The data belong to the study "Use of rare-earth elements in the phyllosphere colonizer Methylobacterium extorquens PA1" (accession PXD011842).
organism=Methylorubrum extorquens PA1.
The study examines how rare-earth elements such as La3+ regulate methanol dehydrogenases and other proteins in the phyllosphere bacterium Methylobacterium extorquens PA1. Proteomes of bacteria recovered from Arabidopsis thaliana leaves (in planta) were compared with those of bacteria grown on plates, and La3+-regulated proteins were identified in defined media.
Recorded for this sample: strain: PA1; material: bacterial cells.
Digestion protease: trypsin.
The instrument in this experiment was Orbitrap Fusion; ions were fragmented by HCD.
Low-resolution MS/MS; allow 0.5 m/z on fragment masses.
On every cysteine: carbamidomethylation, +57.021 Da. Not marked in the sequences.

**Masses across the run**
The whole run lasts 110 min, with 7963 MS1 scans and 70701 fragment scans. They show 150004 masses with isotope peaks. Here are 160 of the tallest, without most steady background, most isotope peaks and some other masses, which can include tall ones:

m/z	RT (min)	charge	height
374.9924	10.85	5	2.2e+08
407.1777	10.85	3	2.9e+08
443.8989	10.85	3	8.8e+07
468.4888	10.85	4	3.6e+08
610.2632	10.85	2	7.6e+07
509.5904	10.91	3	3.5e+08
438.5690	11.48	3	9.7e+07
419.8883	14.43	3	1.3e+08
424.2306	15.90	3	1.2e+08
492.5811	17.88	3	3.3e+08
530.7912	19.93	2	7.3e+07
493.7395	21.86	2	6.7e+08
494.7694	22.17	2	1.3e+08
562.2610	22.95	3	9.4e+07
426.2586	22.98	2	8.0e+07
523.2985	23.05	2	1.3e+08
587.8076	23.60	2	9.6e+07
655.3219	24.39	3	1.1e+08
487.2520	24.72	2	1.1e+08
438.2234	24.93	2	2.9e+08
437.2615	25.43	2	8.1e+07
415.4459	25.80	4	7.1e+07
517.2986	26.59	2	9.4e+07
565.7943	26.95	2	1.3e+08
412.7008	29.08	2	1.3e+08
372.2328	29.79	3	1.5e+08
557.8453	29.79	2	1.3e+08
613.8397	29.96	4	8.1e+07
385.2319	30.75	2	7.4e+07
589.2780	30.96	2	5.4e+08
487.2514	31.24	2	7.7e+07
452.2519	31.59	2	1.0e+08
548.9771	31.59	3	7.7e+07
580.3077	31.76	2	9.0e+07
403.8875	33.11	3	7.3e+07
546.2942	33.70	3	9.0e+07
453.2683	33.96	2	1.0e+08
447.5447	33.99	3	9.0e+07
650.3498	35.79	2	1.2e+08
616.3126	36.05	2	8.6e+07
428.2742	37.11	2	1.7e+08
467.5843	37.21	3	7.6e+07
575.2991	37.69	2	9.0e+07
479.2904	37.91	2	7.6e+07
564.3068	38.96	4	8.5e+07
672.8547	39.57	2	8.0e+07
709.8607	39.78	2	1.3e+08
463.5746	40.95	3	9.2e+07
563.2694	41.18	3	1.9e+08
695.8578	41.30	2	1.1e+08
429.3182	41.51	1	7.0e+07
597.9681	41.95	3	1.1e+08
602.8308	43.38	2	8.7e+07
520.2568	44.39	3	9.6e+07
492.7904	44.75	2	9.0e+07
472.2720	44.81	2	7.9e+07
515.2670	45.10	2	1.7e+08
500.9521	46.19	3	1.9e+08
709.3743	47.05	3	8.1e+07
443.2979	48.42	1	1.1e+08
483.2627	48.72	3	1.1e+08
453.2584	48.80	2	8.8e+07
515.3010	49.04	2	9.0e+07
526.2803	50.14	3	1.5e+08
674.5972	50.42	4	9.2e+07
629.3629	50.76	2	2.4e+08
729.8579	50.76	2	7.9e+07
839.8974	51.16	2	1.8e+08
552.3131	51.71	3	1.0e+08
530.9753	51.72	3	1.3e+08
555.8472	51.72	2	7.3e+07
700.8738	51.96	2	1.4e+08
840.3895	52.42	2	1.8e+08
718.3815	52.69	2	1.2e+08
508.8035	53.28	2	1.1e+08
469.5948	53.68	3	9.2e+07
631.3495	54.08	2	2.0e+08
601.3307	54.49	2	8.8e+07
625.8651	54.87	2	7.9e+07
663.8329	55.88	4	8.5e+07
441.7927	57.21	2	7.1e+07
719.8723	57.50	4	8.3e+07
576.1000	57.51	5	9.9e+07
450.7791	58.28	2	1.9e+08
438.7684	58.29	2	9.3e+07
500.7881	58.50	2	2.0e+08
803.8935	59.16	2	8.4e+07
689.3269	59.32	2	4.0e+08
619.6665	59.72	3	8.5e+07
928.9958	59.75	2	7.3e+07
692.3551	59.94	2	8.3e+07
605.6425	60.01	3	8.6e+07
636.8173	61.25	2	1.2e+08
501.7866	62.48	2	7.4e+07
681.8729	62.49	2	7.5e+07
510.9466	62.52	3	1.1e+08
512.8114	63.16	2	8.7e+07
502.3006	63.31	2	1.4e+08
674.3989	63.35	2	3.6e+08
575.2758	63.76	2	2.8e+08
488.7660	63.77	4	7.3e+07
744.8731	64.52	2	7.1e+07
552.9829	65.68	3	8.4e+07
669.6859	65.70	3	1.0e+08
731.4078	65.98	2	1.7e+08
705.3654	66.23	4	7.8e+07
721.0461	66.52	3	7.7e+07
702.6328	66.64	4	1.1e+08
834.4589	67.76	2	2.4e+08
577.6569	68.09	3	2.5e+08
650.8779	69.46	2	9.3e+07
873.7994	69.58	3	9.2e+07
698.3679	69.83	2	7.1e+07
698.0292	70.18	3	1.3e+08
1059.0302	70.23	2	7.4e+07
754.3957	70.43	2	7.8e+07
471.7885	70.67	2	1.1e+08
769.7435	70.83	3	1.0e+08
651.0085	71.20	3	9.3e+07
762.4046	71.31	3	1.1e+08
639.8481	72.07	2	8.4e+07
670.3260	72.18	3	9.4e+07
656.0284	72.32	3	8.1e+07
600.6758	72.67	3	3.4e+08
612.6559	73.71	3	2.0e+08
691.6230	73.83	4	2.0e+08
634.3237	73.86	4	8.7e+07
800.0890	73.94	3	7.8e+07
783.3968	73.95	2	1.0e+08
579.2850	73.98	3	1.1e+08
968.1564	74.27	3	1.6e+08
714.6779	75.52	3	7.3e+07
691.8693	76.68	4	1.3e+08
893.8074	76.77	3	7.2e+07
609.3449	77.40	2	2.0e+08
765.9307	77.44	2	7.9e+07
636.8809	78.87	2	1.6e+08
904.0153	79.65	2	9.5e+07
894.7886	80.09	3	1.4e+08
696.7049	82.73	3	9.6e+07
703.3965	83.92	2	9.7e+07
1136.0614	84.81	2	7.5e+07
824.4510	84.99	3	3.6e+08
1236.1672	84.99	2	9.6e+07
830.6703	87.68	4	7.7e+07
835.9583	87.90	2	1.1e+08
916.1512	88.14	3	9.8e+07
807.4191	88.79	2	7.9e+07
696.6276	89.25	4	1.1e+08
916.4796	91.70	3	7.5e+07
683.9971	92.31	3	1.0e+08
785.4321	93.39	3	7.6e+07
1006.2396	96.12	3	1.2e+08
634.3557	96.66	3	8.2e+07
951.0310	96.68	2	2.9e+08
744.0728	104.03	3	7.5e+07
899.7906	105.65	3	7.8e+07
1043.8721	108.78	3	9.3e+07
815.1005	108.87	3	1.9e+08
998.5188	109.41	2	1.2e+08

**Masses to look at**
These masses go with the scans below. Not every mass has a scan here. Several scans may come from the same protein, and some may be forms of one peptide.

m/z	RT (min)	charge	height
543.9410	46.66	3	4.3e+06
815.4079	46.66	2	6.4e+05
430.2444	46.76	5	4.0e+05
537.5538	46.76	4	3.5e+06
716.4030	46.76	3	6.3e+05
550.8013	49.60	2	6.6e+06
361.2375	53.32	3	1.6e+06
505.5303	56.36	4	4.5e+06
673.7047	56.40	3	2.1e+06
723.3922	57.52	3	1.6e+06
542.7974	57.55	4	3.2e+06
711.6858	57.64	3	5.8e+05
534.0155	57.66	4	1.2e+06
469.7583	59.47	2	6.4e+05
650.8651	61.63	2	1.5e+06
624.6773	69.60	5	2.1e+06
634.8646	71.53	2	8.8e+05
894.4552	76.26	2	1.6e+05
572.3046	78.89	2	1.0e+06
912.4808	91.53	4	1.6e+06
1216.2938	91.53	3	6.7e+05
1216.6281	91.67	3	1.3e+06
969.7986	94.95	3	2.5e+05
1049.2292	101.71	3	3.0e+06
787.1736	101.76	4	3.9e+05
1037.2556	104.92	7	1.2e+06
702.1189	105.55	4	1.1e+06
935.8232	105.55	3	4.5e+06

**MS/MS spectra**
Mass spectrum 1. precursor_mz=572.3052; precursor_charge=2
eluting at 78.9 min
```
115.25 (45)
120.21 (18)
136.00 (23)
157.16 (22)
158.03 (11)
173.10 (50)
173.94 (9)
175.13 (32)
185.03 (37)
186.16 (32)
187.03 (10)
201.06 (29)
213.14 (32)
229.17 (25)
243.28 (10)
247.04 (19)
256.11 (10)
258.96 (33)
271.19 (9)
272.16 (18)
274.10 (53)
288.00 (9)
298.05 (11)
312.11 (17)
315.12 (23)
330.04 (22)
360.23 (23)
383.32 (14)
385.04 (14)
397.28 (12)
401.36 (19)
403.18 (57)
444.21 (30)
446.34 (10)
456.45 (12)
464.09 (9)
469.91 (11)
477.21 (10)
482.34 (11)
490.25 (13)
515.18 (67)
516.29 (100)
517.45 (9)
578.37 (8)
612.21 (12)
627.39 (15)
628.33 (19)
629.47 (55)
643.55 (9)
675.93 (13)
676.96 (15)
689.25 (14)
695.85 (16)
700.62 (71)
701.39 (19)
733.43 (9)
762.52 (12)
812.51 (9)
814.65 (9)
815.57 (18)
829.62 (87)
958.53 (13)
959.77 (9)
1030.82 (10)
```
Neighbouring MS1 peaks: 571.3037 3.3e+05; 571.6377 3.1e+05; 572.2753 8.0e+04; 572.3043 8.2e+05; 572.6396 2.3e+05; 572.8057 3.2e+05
Marked peaks:
- 175.13: y1+
- 274.10: y2+
- 403.18: y3+
- 516.29: y4+
- 629.47: y5+
- 700.62: y6+
- 829.62: y7+
- 958.53: y8+
- 115.25: b1+
- 315.12: b3+
- 444.21: b4+
- 515.18: b5+
- 628.33: b6+
- 157.16: y1-H2O+
- 812.51: y7-NH3+
- 517.45: y4+ M+1
Proposed sequence: [+43.0058]-AAEEALLEVR
Estimated confidence: fairly high
Source protein: Urease accessory protein UreE (ureE, A0A1S1P7K5, Methylorubrum extorquens)

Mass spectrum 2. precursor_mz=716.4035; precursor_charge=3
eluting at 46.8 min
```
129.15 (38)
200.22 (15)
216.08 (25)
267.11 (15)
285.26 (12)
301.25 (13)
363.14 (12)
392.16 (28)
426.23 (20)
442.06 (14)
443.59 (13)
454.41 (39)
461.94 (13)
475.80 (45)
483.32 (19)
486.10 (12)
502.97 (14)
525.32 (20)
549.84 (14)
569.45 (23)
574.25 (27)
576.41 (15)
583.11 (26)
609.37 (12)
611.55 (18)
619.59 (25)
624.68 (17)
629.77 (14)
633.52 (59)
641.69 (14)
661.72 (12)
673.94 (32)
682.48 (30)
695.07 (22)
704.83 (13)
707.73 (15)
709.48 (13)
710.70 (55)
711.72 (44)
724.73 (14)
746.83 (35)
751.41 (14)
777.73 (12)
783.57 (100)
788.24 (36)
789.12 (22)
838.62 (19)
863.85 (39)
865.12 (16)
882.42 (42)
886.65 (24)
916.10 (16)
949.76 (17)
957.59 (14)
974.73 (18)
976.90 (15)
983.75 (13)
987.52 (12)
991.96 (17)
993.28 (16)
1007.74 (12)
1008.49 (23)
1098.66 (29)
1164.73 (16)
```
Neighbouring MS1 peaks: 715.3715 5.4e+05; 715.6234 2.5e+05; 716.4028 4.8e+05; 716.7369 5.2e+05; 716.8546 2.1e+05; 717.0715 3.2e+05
Marked peaks:
- 454.41: y4+
- 569.45: y5+
- 285.26: y5++
- 682.48: y6+
- 783.57: y7+
- 882.42: y8+
- 442.06: y8++
- 983.75: y9+
- 1098.66: y10+
- 549.84: y10++
- 974.73: y18++
- 200.22: b2+
- 475.80: b9++
- 525.32: b10++
- 1164.73: b11+
- 583.11: b11++
- 633.52: b12++
- 916.10: b17++
- 624.68: b12-H2O++
- 724.73: b14-H2O++
- 838.62: b16-H2O++
- 673.94: y19+++ or b13-H2O++
- 710.70: parent-H2O+++
Proposed sequence: KAAVRPDLVVDTVTLDHAAR
Estimated confidence: high
Source protein: Urease accessory protein UreE (ureE, A0A1S1P7K5, Methylorubrum extorquens)

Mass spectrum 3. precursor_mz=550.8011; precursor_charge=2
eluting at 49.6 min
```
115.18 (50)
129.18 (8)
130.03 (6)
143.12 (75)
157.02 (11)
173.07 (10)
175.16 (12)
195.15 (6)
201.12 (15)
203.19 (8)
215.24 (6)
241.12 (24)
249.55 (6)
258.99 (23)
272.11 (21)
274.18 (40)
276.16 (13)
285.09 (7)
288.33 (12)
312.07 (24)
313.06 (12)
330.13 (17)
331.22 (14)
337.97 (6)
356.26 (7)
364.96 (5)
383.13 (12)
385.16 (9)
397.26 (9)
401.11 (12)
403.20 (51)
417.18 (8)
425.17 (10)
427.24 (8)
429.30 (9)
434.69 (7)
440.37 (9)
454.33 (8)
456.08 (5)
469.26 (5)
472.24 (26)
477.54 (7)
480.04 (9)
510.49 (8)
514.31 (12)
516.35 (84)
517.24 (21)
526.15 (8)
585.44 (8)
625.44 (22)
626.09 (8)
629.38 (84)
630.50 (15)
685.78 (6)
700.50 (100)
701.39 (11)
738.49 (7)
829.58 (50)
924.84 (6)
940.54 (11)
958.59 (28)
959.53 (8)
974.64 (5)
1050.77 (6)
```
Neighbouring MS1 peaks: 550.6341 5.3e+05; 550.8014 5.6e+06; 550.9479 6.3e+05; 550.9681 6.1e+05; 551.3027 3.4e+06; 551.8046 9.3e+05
Relative to scan 1, this peptide measures about 43.01 Da lighter. Recurring here: that scan's y1+, y2+, y3+, y4+, y5+, y6+, y7+ and y8+. Moved by the same mass: scan 1's b3+ to 272.11, b4+ to 401.11, b5+ to 472.24, b6+ to 585.44.
Marked peaks:
- 175.16: y1+
- 274.18: y2+
- 403.20: y3+
- 516.35: y4+
- 629.38: y5+
- 700.50: y6+
- 829.58: y7+
- 958.59: y8+
- 480.04: y8++
- 143.12: b2+
- 272.11: b3+
- 401.11: b4+
- 472.24: b5+
- 585.44: b6+
- 385.16: y3-H2O+
- 940.54: y8-H2O+
- 383.13: b4-H2O+
- 454.33: b5-H2O+
- 115.18: a2+
- 517.24: y4+ M+1
- 630.50: y5+ M+1
- 701.39: y6+ M+1
- 959.53: y8+ M+1
Proposed sequence: AAEEALLEVR
Estimated confidence: high
Source protein: Urease accessory protein UreE (ureE, A0A1S1P7K5, Methylorubrum extorquens)

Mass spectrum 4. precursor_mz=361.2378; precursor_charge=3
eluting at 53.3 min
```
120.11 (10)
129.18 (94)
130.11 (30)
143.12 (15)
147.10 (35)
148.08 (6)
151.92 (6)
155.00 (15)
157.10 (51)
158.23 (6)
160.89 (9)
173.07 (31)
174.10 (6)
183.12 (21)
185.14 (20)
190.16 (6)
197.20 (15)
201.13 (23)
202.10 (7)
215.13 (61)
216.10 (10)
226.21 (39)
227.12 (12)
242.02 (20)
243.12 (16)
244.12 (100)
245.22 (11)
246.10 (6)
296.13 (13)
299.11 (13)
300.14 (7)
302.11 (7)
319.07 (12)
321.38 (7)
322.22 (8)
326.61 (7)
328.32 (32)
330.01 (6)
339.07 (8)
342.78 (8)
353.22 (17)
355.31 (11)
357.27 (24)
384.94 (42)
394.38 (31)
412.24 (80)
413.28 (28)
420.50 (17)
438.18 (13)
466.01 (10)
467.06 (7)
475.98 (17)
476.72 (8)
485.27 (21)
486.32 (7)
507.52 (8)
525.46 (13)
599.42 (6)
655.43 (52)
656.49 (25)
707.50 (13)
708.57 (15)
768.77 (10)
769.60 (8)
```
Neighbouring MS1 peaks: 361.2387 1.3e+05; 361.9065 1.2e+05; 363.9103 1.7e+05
Marked peaks:
- 147.10: y1+
- 244.12: y2+
- 357.27: y3+
- 655.43: y6+
- 328.32: y6++
- 384.94: y7++
- 420.50: y8++
- 299.11: b6++
- 129.18: y1-H2O+
- 226.21: y2-H2O+
- 475.98: y9-H2O++
- 296.13: b3-H2O+
- 215.13: a2+
- 485.27: y4+ or y9++
- 355.31: parent-H2O+++
- 656.49: y6+ M+1
Proposed sequence: LEALGLKLPK
Estimated confidence: high
Source protein: Endoribonuclease L-PSP (BK022_25960, A0A1S1P1T9, Methylorubrum extorquens)

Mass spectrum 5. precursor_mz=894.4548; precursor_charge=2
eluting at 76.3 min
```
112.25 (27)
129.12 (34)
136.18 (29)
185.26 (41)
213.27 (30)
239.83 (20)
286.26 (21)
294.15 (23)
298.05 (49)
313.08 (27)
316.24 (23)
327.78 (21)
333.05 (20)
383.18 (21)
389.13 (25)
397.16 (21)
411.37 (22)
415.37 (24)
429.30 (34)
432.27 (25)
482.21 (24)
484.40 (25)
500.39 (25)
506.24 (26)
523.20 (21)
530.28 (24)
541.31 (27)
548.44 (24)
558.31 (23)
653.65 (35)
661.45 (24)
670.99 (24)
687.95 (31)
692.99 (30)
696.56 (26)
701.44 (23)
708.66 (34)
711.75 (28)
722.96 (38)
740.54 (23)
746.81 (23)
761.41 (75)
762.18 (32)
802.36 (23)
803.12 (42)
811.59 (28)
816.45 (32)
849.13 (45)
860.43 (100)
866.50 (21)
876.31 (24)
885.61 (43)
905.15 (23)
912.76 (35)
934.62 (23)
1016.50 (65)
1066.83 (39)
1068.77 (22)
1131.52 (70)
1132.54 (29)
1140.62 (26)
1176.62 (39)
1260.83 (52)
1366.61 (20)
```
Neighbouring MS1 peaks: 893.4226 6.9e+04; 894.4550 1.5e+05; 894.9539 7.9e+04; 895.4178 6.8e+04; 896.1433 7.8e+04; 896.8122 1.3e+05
Marked peaks:
- 432.27: y4+
- 761.41: y7+
- 860.43: y8+
- 1016.50: y10+
- 1131.52: y11+
- 213.27: b2+
- 415.37: b4+
- 530.28: y5-NH3+
- 397.16: b4-H2O+
- 185.26: a2+
- 885.61: parent-H2O++
- 1132.54: y11+ M+1
Proposed sequence: VLDSLEDGVVTLDAEGR
Estimated confidence: high
Source protein: histidine kinase (TK0001_3326, A0A2N9ARG5, Methylorubrum extorquens)

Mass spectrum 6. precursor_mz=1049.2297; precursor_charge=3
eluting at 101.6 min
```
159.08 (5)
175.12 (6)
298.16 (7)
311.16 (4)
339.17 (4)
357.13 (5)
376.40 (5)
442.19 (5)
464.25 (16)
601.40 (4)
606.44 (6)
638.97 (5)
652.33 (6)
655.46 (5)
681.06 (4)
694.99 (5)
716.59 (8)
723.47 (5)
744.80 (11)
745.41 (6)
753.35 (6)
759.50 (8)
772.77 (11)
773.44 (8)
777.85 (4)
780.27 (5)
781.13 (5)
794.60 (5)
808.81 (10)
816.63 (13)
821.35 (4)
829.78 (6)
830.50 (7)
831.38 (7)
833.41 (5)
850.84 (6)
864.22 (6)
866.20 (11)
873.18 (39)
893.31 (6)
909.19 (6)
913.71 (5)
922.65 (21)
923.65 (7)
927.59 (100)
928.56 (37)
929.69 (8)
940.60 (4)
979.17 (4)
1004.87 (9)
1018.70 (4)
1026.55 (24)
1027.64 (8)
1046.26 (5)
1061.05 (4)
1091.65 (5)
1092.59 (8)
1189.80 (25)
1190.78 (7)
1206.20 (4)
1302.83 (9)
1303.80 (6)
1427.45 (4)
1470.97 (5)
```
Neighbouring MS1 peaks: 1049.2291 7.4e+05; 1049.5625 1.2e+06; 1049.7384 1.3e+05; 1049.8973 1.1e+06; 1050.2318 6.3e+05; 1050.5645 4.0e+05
Marked peaks:
- 175.12: y1+
- 601.40: y5+
- 759.50: y7+
- 830.50: y8+
- 927.59: y9+
- 464.25: y9++
- 1026.55: y10+
- 1189.80: y11+
- 1302.83: y12+
- 1091.65: b10+
- 694.99: b13++
- 744.80: b14++
- 772.77: b15++
- 808.81: b16++
- 873.18: b17++
- 922.65: b18++
- 979.17: b19++
- 655.46: y6-NH3+
- 159.08: immonium W
- 928.56: y9+ M+1
- 1027.64: y10+ M+1
- 1190.78: y11+ M+1
- 1303.80: y12+ M+1
Proposed sequence: LAWQLGGEHVPAEVGAEVLYVPASAAELIR
Estimated confidence: fairly high
Source protein: Urease accessory protein UreE (ureE, A0A1S1P7K5, Methylorubrum extorquens)

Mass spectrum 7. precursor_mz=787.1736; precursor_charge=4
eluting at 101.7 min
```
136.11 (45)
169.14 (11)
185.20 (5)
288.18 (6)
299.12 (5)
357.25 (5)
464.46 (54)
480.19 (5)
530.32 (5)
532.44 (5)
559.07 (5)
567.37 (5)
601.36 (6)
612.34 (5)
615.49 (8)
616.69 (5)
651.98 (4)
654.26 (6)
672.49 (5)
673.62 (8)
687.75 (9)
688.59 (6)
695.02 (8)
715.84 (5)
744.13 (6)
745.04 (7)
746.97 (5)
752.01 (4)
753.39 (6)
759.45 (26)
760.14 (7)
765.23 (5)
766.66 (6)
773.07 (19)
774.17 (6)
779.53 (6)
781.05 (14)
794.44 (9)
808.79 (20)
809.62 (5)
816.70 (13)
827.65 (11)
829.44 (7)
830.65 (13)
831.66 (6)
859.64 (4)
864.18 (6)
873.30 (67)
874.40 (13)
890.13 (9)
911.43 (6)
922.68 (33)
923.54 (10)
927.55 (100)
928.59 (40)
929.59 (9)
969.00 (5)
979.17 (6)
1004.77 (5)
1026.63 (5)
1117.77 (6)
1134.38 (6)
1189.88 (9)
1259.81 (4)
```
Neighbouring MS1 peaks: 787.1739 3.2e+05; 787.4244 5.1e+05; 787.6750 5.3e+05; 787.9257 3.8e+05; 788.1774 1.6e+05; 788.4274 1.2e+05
The same neutral mass as scan 6, at another charge and at about the same time. The peaks in common include that scan's b19++, y5+, y7+, y8+, y9+, y9++, y10+ and y11+.
Marked peaks:
- 288.18: y2+
- 530.32: y4+
- 601.36: y5+
- 672.49: y6+
- 759.45: y7+
- 830.65: y8+
- 927.55: y9+
- 464.46: y9++
- 1026.63: y10+
- 1189.88: y11+
- 651.98: y12++
- 185.20: b2+
- 612.34: b5+
- 1259.81: b12+
- 695.02: b13++
- 773.07: b15++
- 808.79: b16++
- 873.30: b17++
- 922.68: b18++
- 979.17: b19++
- 827.65: a8+
- 136.11: immonium Y
- 831.66: y8+ M+1
- 928.59: y9+ M+1
Proposed sequence: LAWQLGGEHVPAEVGAEVLYVPASAAELIR
Estimated confidence: high
Source protein: Urease accessory protein UreE (ureE, A0A1S1P7K5, Methylorubrum extorquens)

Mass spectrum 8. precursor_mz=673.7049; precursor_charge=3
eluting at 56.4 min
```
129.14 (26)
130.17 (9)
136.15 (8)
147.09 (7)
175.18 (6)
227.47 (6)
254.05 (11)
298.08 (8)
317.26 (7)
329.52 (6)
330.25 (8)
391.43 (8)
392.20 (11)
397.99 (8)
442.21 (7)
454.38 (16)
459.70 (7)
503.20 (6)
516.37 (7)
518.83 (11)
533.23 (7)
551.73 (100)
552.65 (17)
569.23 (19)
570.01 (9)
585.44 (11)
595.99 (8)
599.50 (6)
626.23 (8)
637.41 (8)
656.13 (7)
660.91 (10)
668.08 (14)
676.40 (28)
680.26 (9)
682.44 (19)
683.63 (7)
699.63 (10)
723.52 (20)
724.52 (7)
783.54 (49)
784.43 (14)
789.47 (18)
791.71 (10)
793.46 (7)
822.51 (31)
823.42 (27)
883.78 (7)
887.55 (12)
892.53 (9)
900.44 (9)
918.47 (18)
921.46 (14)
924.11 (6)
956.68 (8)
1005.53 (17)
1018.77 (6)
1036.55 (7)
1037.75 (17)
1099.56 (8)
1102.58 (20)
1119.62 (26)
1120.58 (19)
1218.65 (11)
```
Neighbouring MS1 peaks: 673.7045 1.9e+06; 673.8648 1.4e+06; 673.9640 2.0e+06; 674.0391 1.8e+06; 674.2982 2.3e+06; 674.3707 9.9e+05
Against scan 2, the neutral mass is about 128.10 Da lighter. The peaks in common include that scan's y4+ and y6+. Moved by the same mass, divided by the ion's charge: that scan's b11+ to 1036.55 (b10+ here), b11++ to 518.83 (b10++ here).
Marked peaks:
- 175.18: y1+
- 317.26: y3+
- 454.38: y4+
- 682.44: y6+
- 392.20: y7++
- 599.50: y11++
- 723.52: b7+
- 822.51: b8+
- 921.46: b9+
- 1036.55: b10+
- 518.83: b10++
- 887.55: b17++
- 1018.77: b10-H2O+
- 1119.62: b11-H2O+
- 1218.65: b12-H2O+
- 569.23: y5+ or b11++
- 783.54: y7+ or b15++
- 668.08: parent-H2O+++
- 683.63: y6+ M+1
- 724.52: b7+ M+1
- 1120.58: b11-H2O+ M+1
Proposed sequence: AAVRPDLVVDTVTLDHAAR
Estimated confidence: high
Source protein: Urease accessory protein UreE (ureE, A0A1S1P7K5, Methylorubrum extorquens)

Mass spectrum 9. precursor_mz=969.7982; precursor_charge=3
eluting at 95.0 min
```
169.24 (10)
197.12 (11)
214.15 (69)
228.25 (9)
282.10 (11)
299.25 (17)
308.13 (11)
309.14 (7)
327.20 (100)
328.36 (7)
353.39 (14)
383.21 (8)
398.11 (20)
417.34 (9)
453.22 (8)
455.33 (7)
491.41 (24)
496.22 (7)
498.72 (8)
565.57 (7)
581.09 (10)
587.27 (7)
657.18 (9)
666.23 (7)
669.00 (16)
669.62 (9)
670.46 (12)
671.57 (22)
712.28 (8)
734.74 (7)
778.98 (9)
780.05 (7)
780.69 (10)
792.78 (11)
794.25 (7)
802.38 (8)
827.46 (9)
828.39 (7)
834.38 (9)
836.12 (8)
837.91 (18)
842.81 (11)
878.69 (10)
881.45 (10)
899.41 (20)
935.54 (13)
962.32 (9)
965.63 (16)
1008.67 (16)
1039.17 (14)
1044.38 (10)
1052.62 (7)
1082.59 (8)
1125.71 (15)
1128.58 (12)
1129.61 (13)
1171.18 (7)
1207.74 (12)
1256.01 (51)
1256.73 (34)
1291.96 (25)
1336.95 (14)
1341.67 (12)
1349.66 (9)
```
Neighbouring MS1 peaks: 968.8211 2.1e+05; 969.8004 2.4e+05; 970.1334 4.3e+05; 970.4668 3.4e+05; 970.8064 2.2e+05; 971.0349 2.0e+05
Marked peaks:
- 899.41: y8+
- 1129.61: y10+
- 565.57: y10++
- 1341.67: y12+
- 671.57: y12++
- 792.78: y15++
- 842.81: y16++
- 1008.67: y19++
- 1125.71: y21++
- 1256.01: y23++
- 214.15: b2+
- 327.20: b3+
- 398.11: b4+
- 197.12: b2-NH3+
- 299.25: a3+
Proposed sequence: VNLAPYSFFNAVGGEPDMVMFSSSGRK
Estimated confidence: fairly high
Source protein: Uncharacterized protein (TK0001_3557, A0A1P8QUE8, Methylorubrum extorquens)

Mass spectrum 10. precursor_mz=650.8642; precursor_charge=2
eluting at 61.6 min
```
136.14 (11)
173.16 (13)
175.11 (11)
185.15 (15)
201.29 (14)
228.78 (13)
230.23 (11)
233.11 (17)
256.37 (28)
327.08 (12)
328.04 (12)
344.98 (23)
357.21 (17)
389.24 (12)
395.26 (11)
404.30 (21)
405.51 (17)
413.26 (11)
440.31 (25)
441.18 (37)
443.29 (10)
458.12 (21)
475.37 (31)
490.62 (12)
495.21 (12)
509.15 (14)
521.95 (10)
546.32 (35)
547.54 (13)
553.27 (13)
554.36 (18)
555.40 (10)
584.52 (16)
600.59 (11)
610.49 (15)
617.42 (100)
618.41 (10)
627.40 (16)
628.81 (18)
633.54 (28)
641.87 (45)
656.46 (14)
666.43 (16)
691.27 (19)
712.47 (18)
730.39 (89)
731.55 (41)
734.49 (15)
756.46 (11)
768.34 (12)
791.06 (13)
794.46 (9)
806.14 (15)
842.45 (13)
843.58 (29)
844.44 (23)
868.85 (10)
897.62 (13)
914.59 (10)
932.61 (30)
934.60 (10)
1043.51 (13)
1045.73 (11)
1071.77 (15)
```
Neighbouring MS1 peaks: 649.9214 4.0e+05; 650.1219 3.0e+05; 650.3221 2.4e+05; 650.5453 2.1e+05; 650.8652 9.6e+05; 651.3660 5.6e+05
Marked peaks:
- 175.11: y1+
- 404.30: y4+
- 475.37: y5+
- 546.32: y6+
- 617.42: y7+
- 730.39: y8+
- 843.58: y9+
- 1071.77: y11+
- 230.23: b2+
- 344.98: b3+
- 458.12: b4+
- 897.62: b9+
- 712.47: y8-H2O+
- 327.08: b3-H2O+
- 440.31: b4-H2O+
- 441.18: b4-NH3+
- 553.27: b5-H2O+
- 554.36: b5-NH3+
- 666.43: b6-H2O+
- 641.87: parent-H2O++
- 618.41: y7+ M+1
- 731.55: y8+ M+1
Proposed sequence: QTDLLLAAAATGR
Estimated confidence: high
Source protein: 2-dehydro-3-deoxyphosphooctonate aldolase (kdsA, A0A2N9AR32, Methylorubrum extorquens)

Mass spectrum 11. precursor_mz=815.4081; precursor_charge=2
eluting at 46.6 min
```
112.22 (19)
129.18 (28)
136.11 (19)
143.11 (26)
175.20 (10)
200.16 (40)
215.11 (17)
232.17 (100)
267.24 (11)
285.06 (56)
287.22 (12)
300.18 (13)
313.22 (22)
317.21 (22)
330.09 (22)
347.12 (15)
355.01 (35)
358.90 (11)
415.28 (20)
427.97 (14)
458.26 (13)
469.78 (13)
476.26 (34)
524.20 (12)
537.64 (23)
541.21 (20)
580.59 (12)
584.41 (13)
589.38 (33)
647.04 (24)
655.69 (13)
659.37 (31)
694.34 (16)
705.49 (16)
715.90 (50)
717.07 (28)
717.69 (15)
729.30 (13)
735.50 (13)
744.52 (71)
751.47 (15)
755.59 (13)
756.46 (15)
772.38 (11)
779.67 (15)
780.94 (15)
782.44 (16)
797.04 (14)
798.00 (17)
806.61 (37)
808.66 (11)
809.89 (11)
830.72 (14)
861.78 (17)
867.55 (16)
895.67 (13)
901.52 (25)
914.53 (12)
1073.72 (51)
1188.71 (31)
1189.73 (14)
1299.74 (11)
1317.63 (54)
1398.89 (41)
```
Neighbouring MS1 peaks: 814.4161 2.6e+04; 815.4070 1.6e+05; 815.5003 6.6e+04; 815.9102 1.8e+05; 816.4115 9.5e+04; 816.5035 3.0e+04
Marked peaks:
- 175.20: y1+
- 232.17: y2+
- 347.12: y3+
- 476.26: y4+
- 589.38: y5+
- 901.52: y8+
- 1073.72: y10+
- 1188.71: y11+
- 1317.63: y12+
- 659.37: y12++
- 715.90: y13++
- 744.52: y14++
- 143.11: b2+
- 200.16: b3+
- 313.22: b4+
- 729.30: b8+
- 1398.89: b14+
- 215.11: y2-NH3+
- 330.09: y3-NH3+
- 458.26: y4-H2O+
- 782.44: b9-H2O+
- 772.38: a9+
- 806.61: parent-H2O++
- 1189.73: y11+ M+1
Proposed sequence: AAGLEDGDALKLEDGR
Estimated confidence: high
Source protein: Urease accessory protein UreE (ureE, A0A1S1P7K5, Methylorubrum extorquens)

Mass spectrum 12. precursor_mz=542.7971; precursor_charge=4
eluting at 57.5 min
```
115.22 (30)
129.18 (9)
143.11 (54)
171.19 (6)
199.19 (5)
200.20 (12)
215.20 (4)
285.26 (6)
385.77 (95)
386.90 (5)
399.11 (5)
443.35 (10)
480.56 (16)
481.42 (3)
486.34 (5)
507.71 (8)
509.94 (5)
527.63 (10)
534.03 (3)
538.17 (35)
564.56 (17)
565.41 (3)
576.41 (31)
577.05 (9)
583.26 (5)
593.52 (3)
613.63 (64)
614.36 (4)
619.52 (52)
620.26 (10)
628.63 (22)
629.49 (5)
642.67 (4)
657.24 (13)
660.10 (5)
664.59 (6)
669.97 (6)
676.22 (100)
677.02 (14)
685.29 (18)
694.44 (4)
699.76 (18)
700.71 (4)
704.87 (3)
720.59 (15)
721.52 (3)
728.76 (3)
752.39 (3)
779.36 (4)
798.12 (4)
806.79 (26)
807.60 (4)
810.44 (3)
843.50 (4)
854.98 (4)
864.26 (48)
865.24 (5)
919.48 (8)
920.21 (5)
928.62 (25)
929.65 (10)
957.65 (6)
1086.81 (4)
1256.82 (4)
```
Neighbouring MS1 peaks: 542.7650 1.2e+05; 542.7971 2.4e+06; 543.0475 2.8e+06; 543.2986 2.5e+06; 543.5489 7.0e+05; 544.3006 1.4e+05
Relative to scan 11, this peptide measures about 538.36 Da heavier. Recurring here: that scan's b2+ and b3+. Shifted by that mass, divided by the ion's charge: scan 11's y12++ to 928.62 (y17++ here).
Marked peaks:
- 385.77: y7++
- 443.35: y8++
- 507.71: y9++
- 564.56: y10++
- 628.63: y11++
- 685.29: y12++
- 720.59: y13++
- 864.26: y16++
- 576.41: y16+++
- 928.62: y17++
- 657.24: y18+++
- 676.22: y19+++
- 143.11: b2+
- 200.20: b3+
- 614.36: b7+
- 642.67: b13++
- 752.39: y7-H2O+
- 919.48: y17-H2O++
- 115.22: a2+
- 538.17: y15+++ or b16+++
- 619.52: y17+++ or y11-H2O++
- 699.76: b14++ or y20+++
- 806.79: y15++ or b16++
Proposed sequence: AAGLEDGDALKLEDGRLVAVR
Estimated confidence: high
Source protein: Urease accessory protein UreE (ureE, A0A1S1P7K5, Methylorubrum extorquens)

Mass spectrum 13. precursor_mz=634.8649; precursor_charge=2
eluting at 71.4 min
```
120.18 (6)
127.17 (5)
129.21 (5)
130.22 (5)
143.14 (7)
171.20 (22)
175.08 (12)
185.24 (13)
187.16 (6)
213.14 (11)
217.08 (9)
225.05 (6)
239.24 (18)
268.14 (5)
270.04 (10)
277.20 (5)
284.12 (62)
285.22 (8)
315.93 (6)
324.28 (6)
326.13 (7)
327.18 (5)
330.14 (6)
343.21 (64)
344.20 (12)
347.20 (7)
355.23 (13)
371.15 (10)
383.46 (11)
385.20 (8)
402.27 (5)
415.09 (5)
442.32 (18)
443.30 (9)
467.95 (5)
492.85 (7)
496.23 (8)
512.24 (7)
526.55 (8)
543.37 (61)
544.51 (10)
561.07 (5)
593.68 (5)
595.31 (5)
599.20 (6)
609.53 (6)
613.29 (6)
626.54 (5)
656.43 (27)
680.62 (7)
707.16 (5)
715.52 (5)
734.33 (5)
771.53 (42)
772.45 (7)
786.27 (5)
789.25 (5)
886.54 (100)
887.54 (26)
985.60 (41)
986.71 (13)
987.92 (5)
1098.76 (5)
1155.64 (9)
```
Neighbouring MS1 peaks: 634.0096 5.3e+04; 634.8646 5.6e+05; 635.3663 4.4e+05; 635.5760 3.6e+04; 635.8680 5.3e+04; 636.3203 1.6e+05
Marked peaks:
- 175.08: y1+
- 343.21: y3+
- 442.32: y4+
- 543.37: y5+
- 656.43: y6+
- 771.53: y7+
- 886.54: y8+
- 985.60: y9+
- 1098.76: y10+
- 1155.64: y11+
- 171.20: b2+
- 284.12: b3+
- 383.46: b4+
- 613.29: b6+
- 326.13: y3-NH3+
- 595.31: b6-H2O+
- 143.14: a2+
- 355.23: a4+
- 544.51: y5+ M+1
- 772.45: y7+ M+1
- 887.54: y8+ M+1
- 986.71: y9+ M+1
Proposed sequence: LGLVDDLTVPAR
Estimated confidence: high
Source protein: tRNA N6-adenosine threonylcarbamoyltransferase (tsaD, A9W0N8, Methylorubrum extorquens)

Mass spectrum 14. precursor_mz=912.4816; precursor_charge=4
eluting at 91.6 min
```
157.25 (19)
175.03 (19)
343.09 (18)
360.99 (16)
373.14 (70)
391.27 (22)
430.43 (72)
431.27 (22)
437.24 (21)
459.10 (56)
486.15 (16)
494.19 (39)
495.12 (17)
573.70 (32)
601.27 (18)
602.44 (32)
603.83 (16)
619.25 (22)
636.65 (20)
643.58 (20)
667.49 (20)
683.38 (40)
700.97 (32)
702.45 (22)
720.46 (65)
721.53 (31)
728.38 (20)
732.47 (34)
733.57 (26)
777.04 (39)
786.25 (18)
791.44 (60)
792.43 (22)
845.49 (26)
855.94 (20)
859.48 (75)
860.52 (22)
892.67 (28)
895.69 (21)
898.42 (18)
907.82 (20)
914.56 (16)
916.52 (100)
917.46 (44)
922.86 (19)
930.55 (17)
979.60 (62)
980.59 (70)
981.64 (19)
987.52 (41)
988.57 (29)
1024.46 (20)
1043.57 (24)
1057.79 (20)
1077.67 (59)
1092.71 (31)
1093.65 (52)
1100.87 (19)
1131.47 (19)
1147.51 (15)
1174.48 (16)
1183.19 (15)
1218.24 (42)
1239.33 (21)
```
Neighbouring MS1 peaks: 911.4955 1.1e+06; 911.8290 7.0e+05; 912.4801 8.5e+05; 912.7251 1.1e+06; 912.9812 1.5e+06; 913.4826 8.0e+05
Marked peaks:
- 602.44: y5+
- 916.52: y8+
- 987.52: y9+
- 157.25: y1-H2O+
- 898.42: y8-H2O+
- 430.43: y7++ or b9++
- 859.48: y7+ or b9+
- 917.46: y8+ M+1
- 988.57: y9+ M+1
Proposed sequence: PETAQTSGSVVQTGGVAFANHLPLALIAGPCQLEGR
Estimated confidence: fairly high
Source protein: 2-dehydro-3-deoxyphosphooctonate aldolase (kdsA, A0A2N9AR32, Methylorubrum extorquens)

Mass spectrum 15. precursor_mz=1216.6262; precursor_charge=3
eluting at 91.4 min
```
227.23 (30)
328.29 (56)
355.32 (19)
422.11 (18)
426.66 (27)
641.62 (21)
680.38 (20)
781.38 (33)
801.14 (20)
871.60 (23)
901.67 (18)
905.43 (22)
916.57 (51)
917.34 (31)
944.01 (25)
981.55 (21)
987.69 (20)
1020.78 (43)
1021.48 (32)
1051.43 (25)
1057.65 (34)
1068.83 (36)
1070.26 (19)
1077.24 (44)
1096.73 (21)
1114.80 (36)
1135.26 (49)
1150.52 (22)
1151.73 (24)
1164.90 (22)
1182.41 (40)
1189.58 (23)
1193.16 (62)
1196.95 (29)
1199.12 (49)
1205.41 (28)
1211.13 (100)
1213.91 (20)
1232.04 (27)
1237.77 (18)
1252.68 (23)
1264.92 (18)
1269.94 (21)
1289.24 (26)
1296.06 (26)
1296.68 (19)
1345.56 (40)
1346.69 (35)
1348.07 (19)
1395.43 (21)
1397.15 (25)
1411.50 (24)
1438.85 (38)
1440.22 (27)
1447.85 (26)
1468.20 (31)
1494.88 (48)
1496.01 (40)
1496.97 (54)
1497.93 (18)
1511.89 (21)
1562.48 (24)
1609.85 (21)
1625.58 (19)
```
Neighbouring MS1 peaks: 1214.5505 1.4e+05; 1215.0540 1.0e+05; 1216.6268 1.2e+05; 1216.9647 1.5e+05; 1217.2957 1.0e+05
Marked peaks:
- 916.57: y8+
- 987.69: y9+
- 1494.88: y14+
- 1345.56: y26++
- 1438.85: y28++
- 1625.58: y32++
- 227.23: b2+
- 328.29: b3+
- 1057.65: b11+
- 1021.48: b21++
- 1068.83: b22-H2O++
- 1395.43: y27++ or b29++
- 1496.01: y14+ M+1
Proposed sequence: PETAQTSGSVVQTGGVAFAN[+0.9840]HLPLALIAGPCQLEGR
Estimated confidence: low
Lower-ranked matches: PETAQTSGSVVQTGGVAFANHLPLALIAGPCQLEGR picked at isotope +1 (very low); PETAQTSGSVVQ[+0.9840]TGGVAFANHLPLALIAGPCQLEGR (very low)
Source protein: 2-dehydro-3-deoxyphosphooctonate aldolase (kdsA, A0A2N9AR32, Methylorubrum extorquens), if the peptide is right

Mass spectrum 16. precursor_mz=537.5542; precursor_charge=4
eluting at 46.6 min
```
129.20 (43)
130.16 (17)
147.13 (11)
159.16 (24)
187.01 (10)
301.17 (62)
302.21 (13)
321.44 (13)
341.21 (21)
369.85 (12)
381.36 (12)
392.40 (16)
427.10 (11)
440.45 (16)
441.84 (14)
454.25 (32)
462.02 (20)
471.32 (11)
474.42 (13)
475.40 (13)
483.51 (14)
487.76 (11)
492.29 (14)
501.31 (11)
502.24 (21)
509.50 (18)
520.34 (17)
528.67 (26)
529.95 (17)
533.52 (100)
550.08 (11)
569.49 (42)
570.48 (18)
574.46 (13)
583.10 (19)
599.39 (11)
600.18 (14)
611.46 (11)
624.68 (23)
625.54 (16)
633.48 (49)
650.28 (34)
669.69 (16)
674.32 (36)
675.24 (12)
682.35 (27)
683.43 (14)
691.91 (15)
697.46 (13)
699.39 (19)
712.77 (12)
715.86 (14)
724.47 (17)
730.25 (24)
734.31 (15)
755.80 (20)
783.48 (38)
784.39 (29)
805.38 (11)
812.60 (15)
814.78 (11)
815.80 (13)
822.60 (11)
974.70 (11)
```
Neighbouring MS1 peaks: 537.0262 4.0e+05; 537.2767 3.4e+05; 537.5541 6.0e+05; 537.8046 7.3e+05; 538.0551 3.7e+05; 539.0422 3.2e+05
The same neutral mass as scan 2, in a different charge state and at about the same time. The peaks in common include that scan's b11++, b12++, y4+, y5+, y6+, y7+, y10++ and y18++.
Marked peaks:
- 454.25: y4+
- 569.49: y5+
- 682.35: y6+
- 783.48: y7+
- 392.40: y7++
- 550.08: y10++
- 599.39: y11++
- 974.70: y18++
- 650.28: y18+++
- 369.85: b7++
- 583.10: b11++
- 633.48: b12++
- 570.48: y5+ M+1
- 683.43: y6+ M+1
Proposed sequence: KAAVRPDLVVDTVTLDHAAR
Estimated confidence: high
Source protein: Urease accessory protein UreE (ureE, A0A1S1P7K5, Methylorubrum extorquens)

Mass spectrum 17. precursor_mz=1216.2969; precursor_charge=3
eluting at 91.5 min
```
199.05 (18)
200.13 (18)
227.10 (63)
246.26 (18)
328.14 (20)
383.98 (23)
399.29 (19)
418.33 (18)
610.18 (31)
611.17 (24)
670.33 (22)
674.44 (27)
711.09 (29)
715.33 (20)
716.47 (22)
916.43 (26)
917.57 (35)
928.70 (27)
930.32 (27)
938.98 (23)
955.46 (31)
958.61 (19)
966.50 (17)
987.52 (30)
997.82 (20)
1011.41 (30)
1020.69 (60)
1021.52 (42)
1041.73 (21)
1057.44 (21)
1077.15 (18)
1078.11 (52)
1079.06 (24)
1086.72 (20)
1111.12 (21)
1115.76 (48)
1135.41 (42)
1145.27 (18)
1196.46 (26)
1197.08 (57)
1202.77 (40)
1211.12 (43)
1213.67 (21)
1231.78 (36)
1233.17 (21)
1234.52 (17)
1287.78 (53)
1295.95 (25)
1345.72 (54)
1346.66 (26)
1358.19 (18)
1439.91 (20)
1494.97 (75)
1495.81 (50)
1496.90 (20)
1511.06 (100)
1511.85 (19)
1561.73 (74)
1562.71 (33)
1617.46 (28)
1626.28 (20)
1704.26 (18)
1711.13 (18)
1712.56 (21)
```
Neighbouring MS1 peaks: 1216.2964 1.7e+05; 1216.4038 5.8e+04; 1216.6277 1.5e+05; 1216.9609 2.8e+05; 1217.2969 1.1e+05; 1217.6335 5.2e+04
Marked peaks:
- 916.43: y8+
- 987.52: y9+
- 1213.67: y11+
- 1494.97: y14+
- 1231.78: y24++
- 1295.95: y25++
- 1711.13: y34++
- 227.10: b2+
- 328.14: b3+
- 399.29: b4+
- 200.13: b4++
- 715.33: b7+
- 958.61: b10+
- 1057.44: b11+
- 1020.69: b21++
- 1077.15: b22++
- 199.05: a2+
- 930.32: y17++ or y27+++
- 1495.81: y14+ M+1
Proposed sequence: PETAQTSGSVVQTGGVAFANHLPLALIAGPCQLEGR
Estimated confidence: fairly high
Source protein: 2-dehydro-3-deoxyphosphooctonate aldolase (kdsA, A0A2N9AR32, Methylorubrum extorquens)

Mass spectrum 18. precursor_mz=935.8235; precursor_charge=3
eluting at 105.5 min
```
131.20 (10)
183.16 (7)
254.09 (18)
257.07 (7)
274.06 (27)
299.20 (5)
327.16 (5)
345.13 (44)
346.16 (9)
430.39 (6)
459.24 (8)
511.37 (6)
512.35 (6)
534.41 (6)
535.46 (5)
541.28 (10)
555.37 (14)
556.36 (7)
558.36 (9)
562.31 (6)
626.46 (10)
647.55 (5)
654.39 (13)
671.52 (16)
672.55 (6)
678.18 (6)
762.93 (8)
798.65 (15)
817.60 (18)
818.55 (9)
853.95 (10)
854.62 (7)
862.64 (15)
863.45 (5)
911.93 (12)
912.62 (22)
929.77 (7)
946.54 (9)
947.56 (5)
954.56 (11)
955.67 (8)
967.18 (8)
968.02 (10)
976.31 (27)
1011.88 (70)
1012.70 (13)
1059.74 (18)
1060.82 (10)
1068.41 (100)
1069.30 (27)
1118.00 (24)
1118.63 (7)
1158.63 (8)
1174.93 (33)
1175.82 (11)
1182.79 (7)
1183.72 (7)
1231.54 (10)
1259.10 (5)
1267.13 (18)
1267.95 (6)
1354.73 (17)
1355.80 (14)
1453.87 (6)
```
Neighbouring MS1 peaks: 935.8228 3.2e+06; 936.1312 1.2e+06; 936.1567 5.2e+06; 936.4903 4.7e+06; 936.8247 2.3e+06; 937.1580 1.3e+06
Marked peaks:
- 562.31: y4+
- 817.60: y7+
- 954.56: y8+
- 1354.73: y12+
- 678.18: y12++
- 1453.87: y13+
- 762.93: y14++
- 798.65: y15++
- 862.64: y16++
- 911.93: y17++
- 976.31: y18++
- 1011.88: y19++
- 1068.41: y20++
- 1118.00: y21++
- 1174.93: y22++
- 1231.54: y23++
- 345.13: b3+
- 671.52: b6+
- 967.18: y18-H2O++
- 327.16: b3-H2O+
- 555.37: b5-NH3+
- 654.39: b6-NH3+
- 274.06: b2+ or y2+
- 1267.13: b24++ or y24++
- 556.36: b5-NH3+ M+1
- 672.55: b6+ M+1
- 818.55: y7+ M+1
- 955.67: y8+ M+1
- 1355.80: y12+ M+1
Proposed sequence: LCALNVLAQVQAAVGDLDHGVVQCVR
Estimated confidence: high
Source protein: Endoribonuclease L-PSP (BK022_25960, A0A1S1P1T9, Methylorubrum extorquens)

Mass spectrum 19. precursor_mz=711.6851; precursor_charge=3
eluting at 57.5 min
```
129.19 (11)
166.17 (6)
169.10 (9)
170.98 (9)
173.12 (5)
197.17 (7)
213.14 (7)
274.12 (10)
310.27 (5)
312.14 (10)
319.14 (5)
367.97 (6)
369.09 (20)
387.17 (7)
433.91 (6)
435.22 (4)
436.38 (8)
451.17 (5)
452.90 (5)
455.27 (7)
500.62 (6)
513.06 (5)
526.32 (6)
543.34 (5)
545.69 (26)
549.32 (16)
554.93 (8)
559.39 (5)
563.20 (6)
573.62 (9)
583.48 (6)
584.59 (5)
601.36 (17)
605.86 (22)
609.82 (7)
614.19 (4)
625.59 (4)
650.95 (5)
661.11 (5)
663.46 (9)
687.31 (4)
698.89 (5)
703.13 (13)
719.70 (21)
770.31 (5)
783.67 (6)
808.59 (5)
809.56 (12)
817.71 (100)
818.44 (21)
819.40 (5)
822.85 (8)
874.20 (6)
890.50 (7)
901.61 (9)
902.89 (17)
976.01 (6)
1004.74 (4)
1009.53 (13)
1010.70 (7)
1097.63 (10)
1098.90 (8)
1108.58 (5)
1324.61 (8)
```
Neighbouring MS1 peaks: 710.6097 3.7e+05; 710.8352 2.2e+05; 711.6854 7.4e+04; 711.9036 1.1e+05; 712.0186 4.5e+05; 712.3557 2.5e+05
Marked peaks:
- 543.34: y4+
- 1009.53: y8+
- 1108.58: y9+
- 554.93: y9++
- 1324.61: y11+
- 719.70: y12++
- 817.71: y14++
- 874.20: y15++
- 902.89: y16++
- 387.17: b4+
- 809.56: b8+
- 526.32: y4-NH3+
- 312.14: b3-H2O+
- 369.09: b4-H2O+
- 545.69: y14+++ or y9-H2O++
- 1010.70: y8+ M+1
Proposed sequence: ESLGLPVLTDVHEAEHCAR
Estimated confidence: high
Source protein: 2-dehydro-3-deoxyphosphooctonate aldolase (kdsA, A0A2N9AR32, Methylorubrum extorquens)

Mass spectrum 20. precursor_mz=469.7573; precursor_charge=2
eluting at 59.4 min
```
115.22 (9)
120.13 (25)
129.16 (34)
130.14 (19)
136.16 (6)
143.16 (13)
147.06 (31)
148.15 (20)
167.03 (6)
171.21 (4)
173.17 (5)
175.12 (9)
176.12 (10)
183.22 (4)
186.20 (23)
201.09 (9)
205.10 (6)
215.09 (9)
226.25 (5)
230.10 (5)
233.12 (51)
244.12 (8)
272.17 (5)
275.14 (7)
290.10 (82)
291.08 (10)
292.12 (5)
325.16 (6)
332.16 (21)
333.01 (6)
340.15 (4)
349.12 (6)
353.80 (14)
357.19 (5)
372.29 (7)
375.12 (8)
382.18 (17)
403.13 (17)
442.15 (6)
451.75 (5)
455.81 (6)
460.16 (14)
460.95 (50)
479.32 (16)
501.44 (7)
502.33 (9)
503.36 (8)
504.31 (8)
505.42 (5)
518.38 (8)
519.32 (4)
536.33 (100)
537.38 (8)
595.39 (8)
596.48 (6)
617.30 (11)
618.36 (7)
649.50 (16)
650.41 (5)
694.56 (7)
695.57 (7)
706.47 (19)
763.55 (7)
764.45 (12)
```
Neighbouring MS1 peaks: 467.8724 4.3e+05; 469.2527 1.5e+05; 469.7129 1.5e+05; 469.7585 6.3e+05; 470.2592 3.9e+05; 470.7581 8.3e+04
Marked peaks:
- 175.12: y1+
- 290.10: y2+
- 403.13: y3+
- 502.33: y4+
- 536.33: b5+
- 649.50: b6+
- 764.45: b7+
- 272.17: y2-H2O+
- 518.38: b5-H2O+
- 460.95: parent-H2O++
- 537.38: b5+ M+1
- 650.41: b6+ M+1
Proposed sequence: AHVEVLDR
Estimated confidence: medium
Source protein: tRNA N6-adenosine threonylcarbamoyltransferase (tsaD, A9W0N8, Methylorubrum extorquens), if the peptide is right

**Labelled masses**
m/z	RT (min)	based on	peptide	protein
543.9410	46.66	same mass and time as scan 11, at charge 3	AAGLEDGDALKLEDGR	ureE
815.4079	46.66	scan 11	AAGLEDGDALKLEDGR	ureE
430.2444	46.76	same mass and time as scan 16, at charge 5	KAAVRPDLVVDTVTLDHAAR	ureE
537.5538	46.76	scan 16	KAAVRPDLVVDTVTLDHAAR	ureE
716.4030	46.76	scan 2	KAAVRPDLVVDTVTLDHAAR	ureE
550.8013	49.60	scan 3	AAEEALLEVR	ureE
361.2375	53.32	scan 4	LEALGLKLPK	Endoribonuclease L-PSP (A0A1S1P1T9)
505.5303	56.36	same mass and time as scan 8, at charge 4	AAVRPDLVVDTVTLDHAAR	ureE
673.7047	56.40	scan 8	AAVRPDLVVDTVTLDHAAR	ureE
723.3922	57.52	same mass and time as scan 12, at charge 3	AAGLEDGDALKLEDGRLVAVR	ureE
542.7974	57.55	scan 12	AAGLEDGDALKLEDGRLVAVR	ureE
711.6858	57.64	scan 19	ESLGLPVLTDVHEAEHCAR	kdsA
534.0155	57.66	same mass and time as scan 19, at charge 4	ESLGLPVLTDVHEAEHCAR	kdsA
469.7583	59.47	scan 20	AHVEVLDR (uncertain)	tsaD, if the peptide is right
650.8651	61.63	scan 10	QTDLLLAAAATGR	kdsA
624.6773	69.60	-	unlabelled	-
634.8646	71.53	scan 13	LGLVDDLTVPAR	tsaD
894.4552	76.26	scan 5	VLDSLEDGVVTLDAEGR	histidine kinase (A0A2N9ARG5)
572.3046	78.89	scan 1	[+43.0058]-AAEEALLEVR	ureE
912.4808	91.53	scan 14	PETAQTSGSVVQTGGVAFANHLPLALIAGPCQLEGR	kdsA
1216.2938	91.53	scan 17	PETAQTSGSVVQTGGVAFANHLPLALIAGPCQLEGR	kdsA
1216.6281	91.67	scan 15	PETAQTSGSVVQTGGVAFAN[+0.9840]HLPLALIAGPCQLEGR (uncertain)	kdsA, if the peptide is right
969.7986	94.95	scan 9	VNLAPYSFFNAVGGEPDMVMFSSSGRK	Uncharacterized protein (A0A1P8QUE8)
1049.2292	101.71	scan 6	LAWQLGGEHVPAEVGAEVLYVPASAAELIR	ureE
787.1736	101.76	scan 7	LAWQLGGEHVPAEVGAEVLYVPASAAELIR	ureE
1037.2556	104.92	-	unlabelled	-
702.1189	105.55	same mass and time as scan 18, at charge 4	LCALNVLAQVQAAVGDLDHGVVQCVR	Endoribonuclease L-PSP (A0A1S1P1T9)
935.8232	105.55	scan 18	LCALNVLAQVQAAVGDLDHGVVQCVR	Endoribonuclease L-PSP (A0A1S1P1T9)

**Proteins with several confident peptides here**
- Scans 1, 2, 3, 6, 7, 8, 11, 12 and 16: 6 peptides of Urease accessory protein UreE (ureE, A0A1S1P7K5, Methylorubrum extorquens). These scans cover residues 10-29, 51-81 and 91-120 of its 208 residues.
- Scans 4 and 18: 2 peptides of Endoribonuclease L-PSP (BK022_25960, A0A1S1P1T9, Methylorubrum extorquens). These scans cover residues 8-17 and 72-97 of its 157 residues.
- Scans 10, 14, 17 and 19: 3 peptides of 2-dehydro-3-deoxyphosphooctonate aldolase (kdsA, A0A2N9AR32, Methylorubrum extorquens). These scans cover residues 2-37, 92-110 and 127-139 of its 312 residues. Scan 15 may belong here too.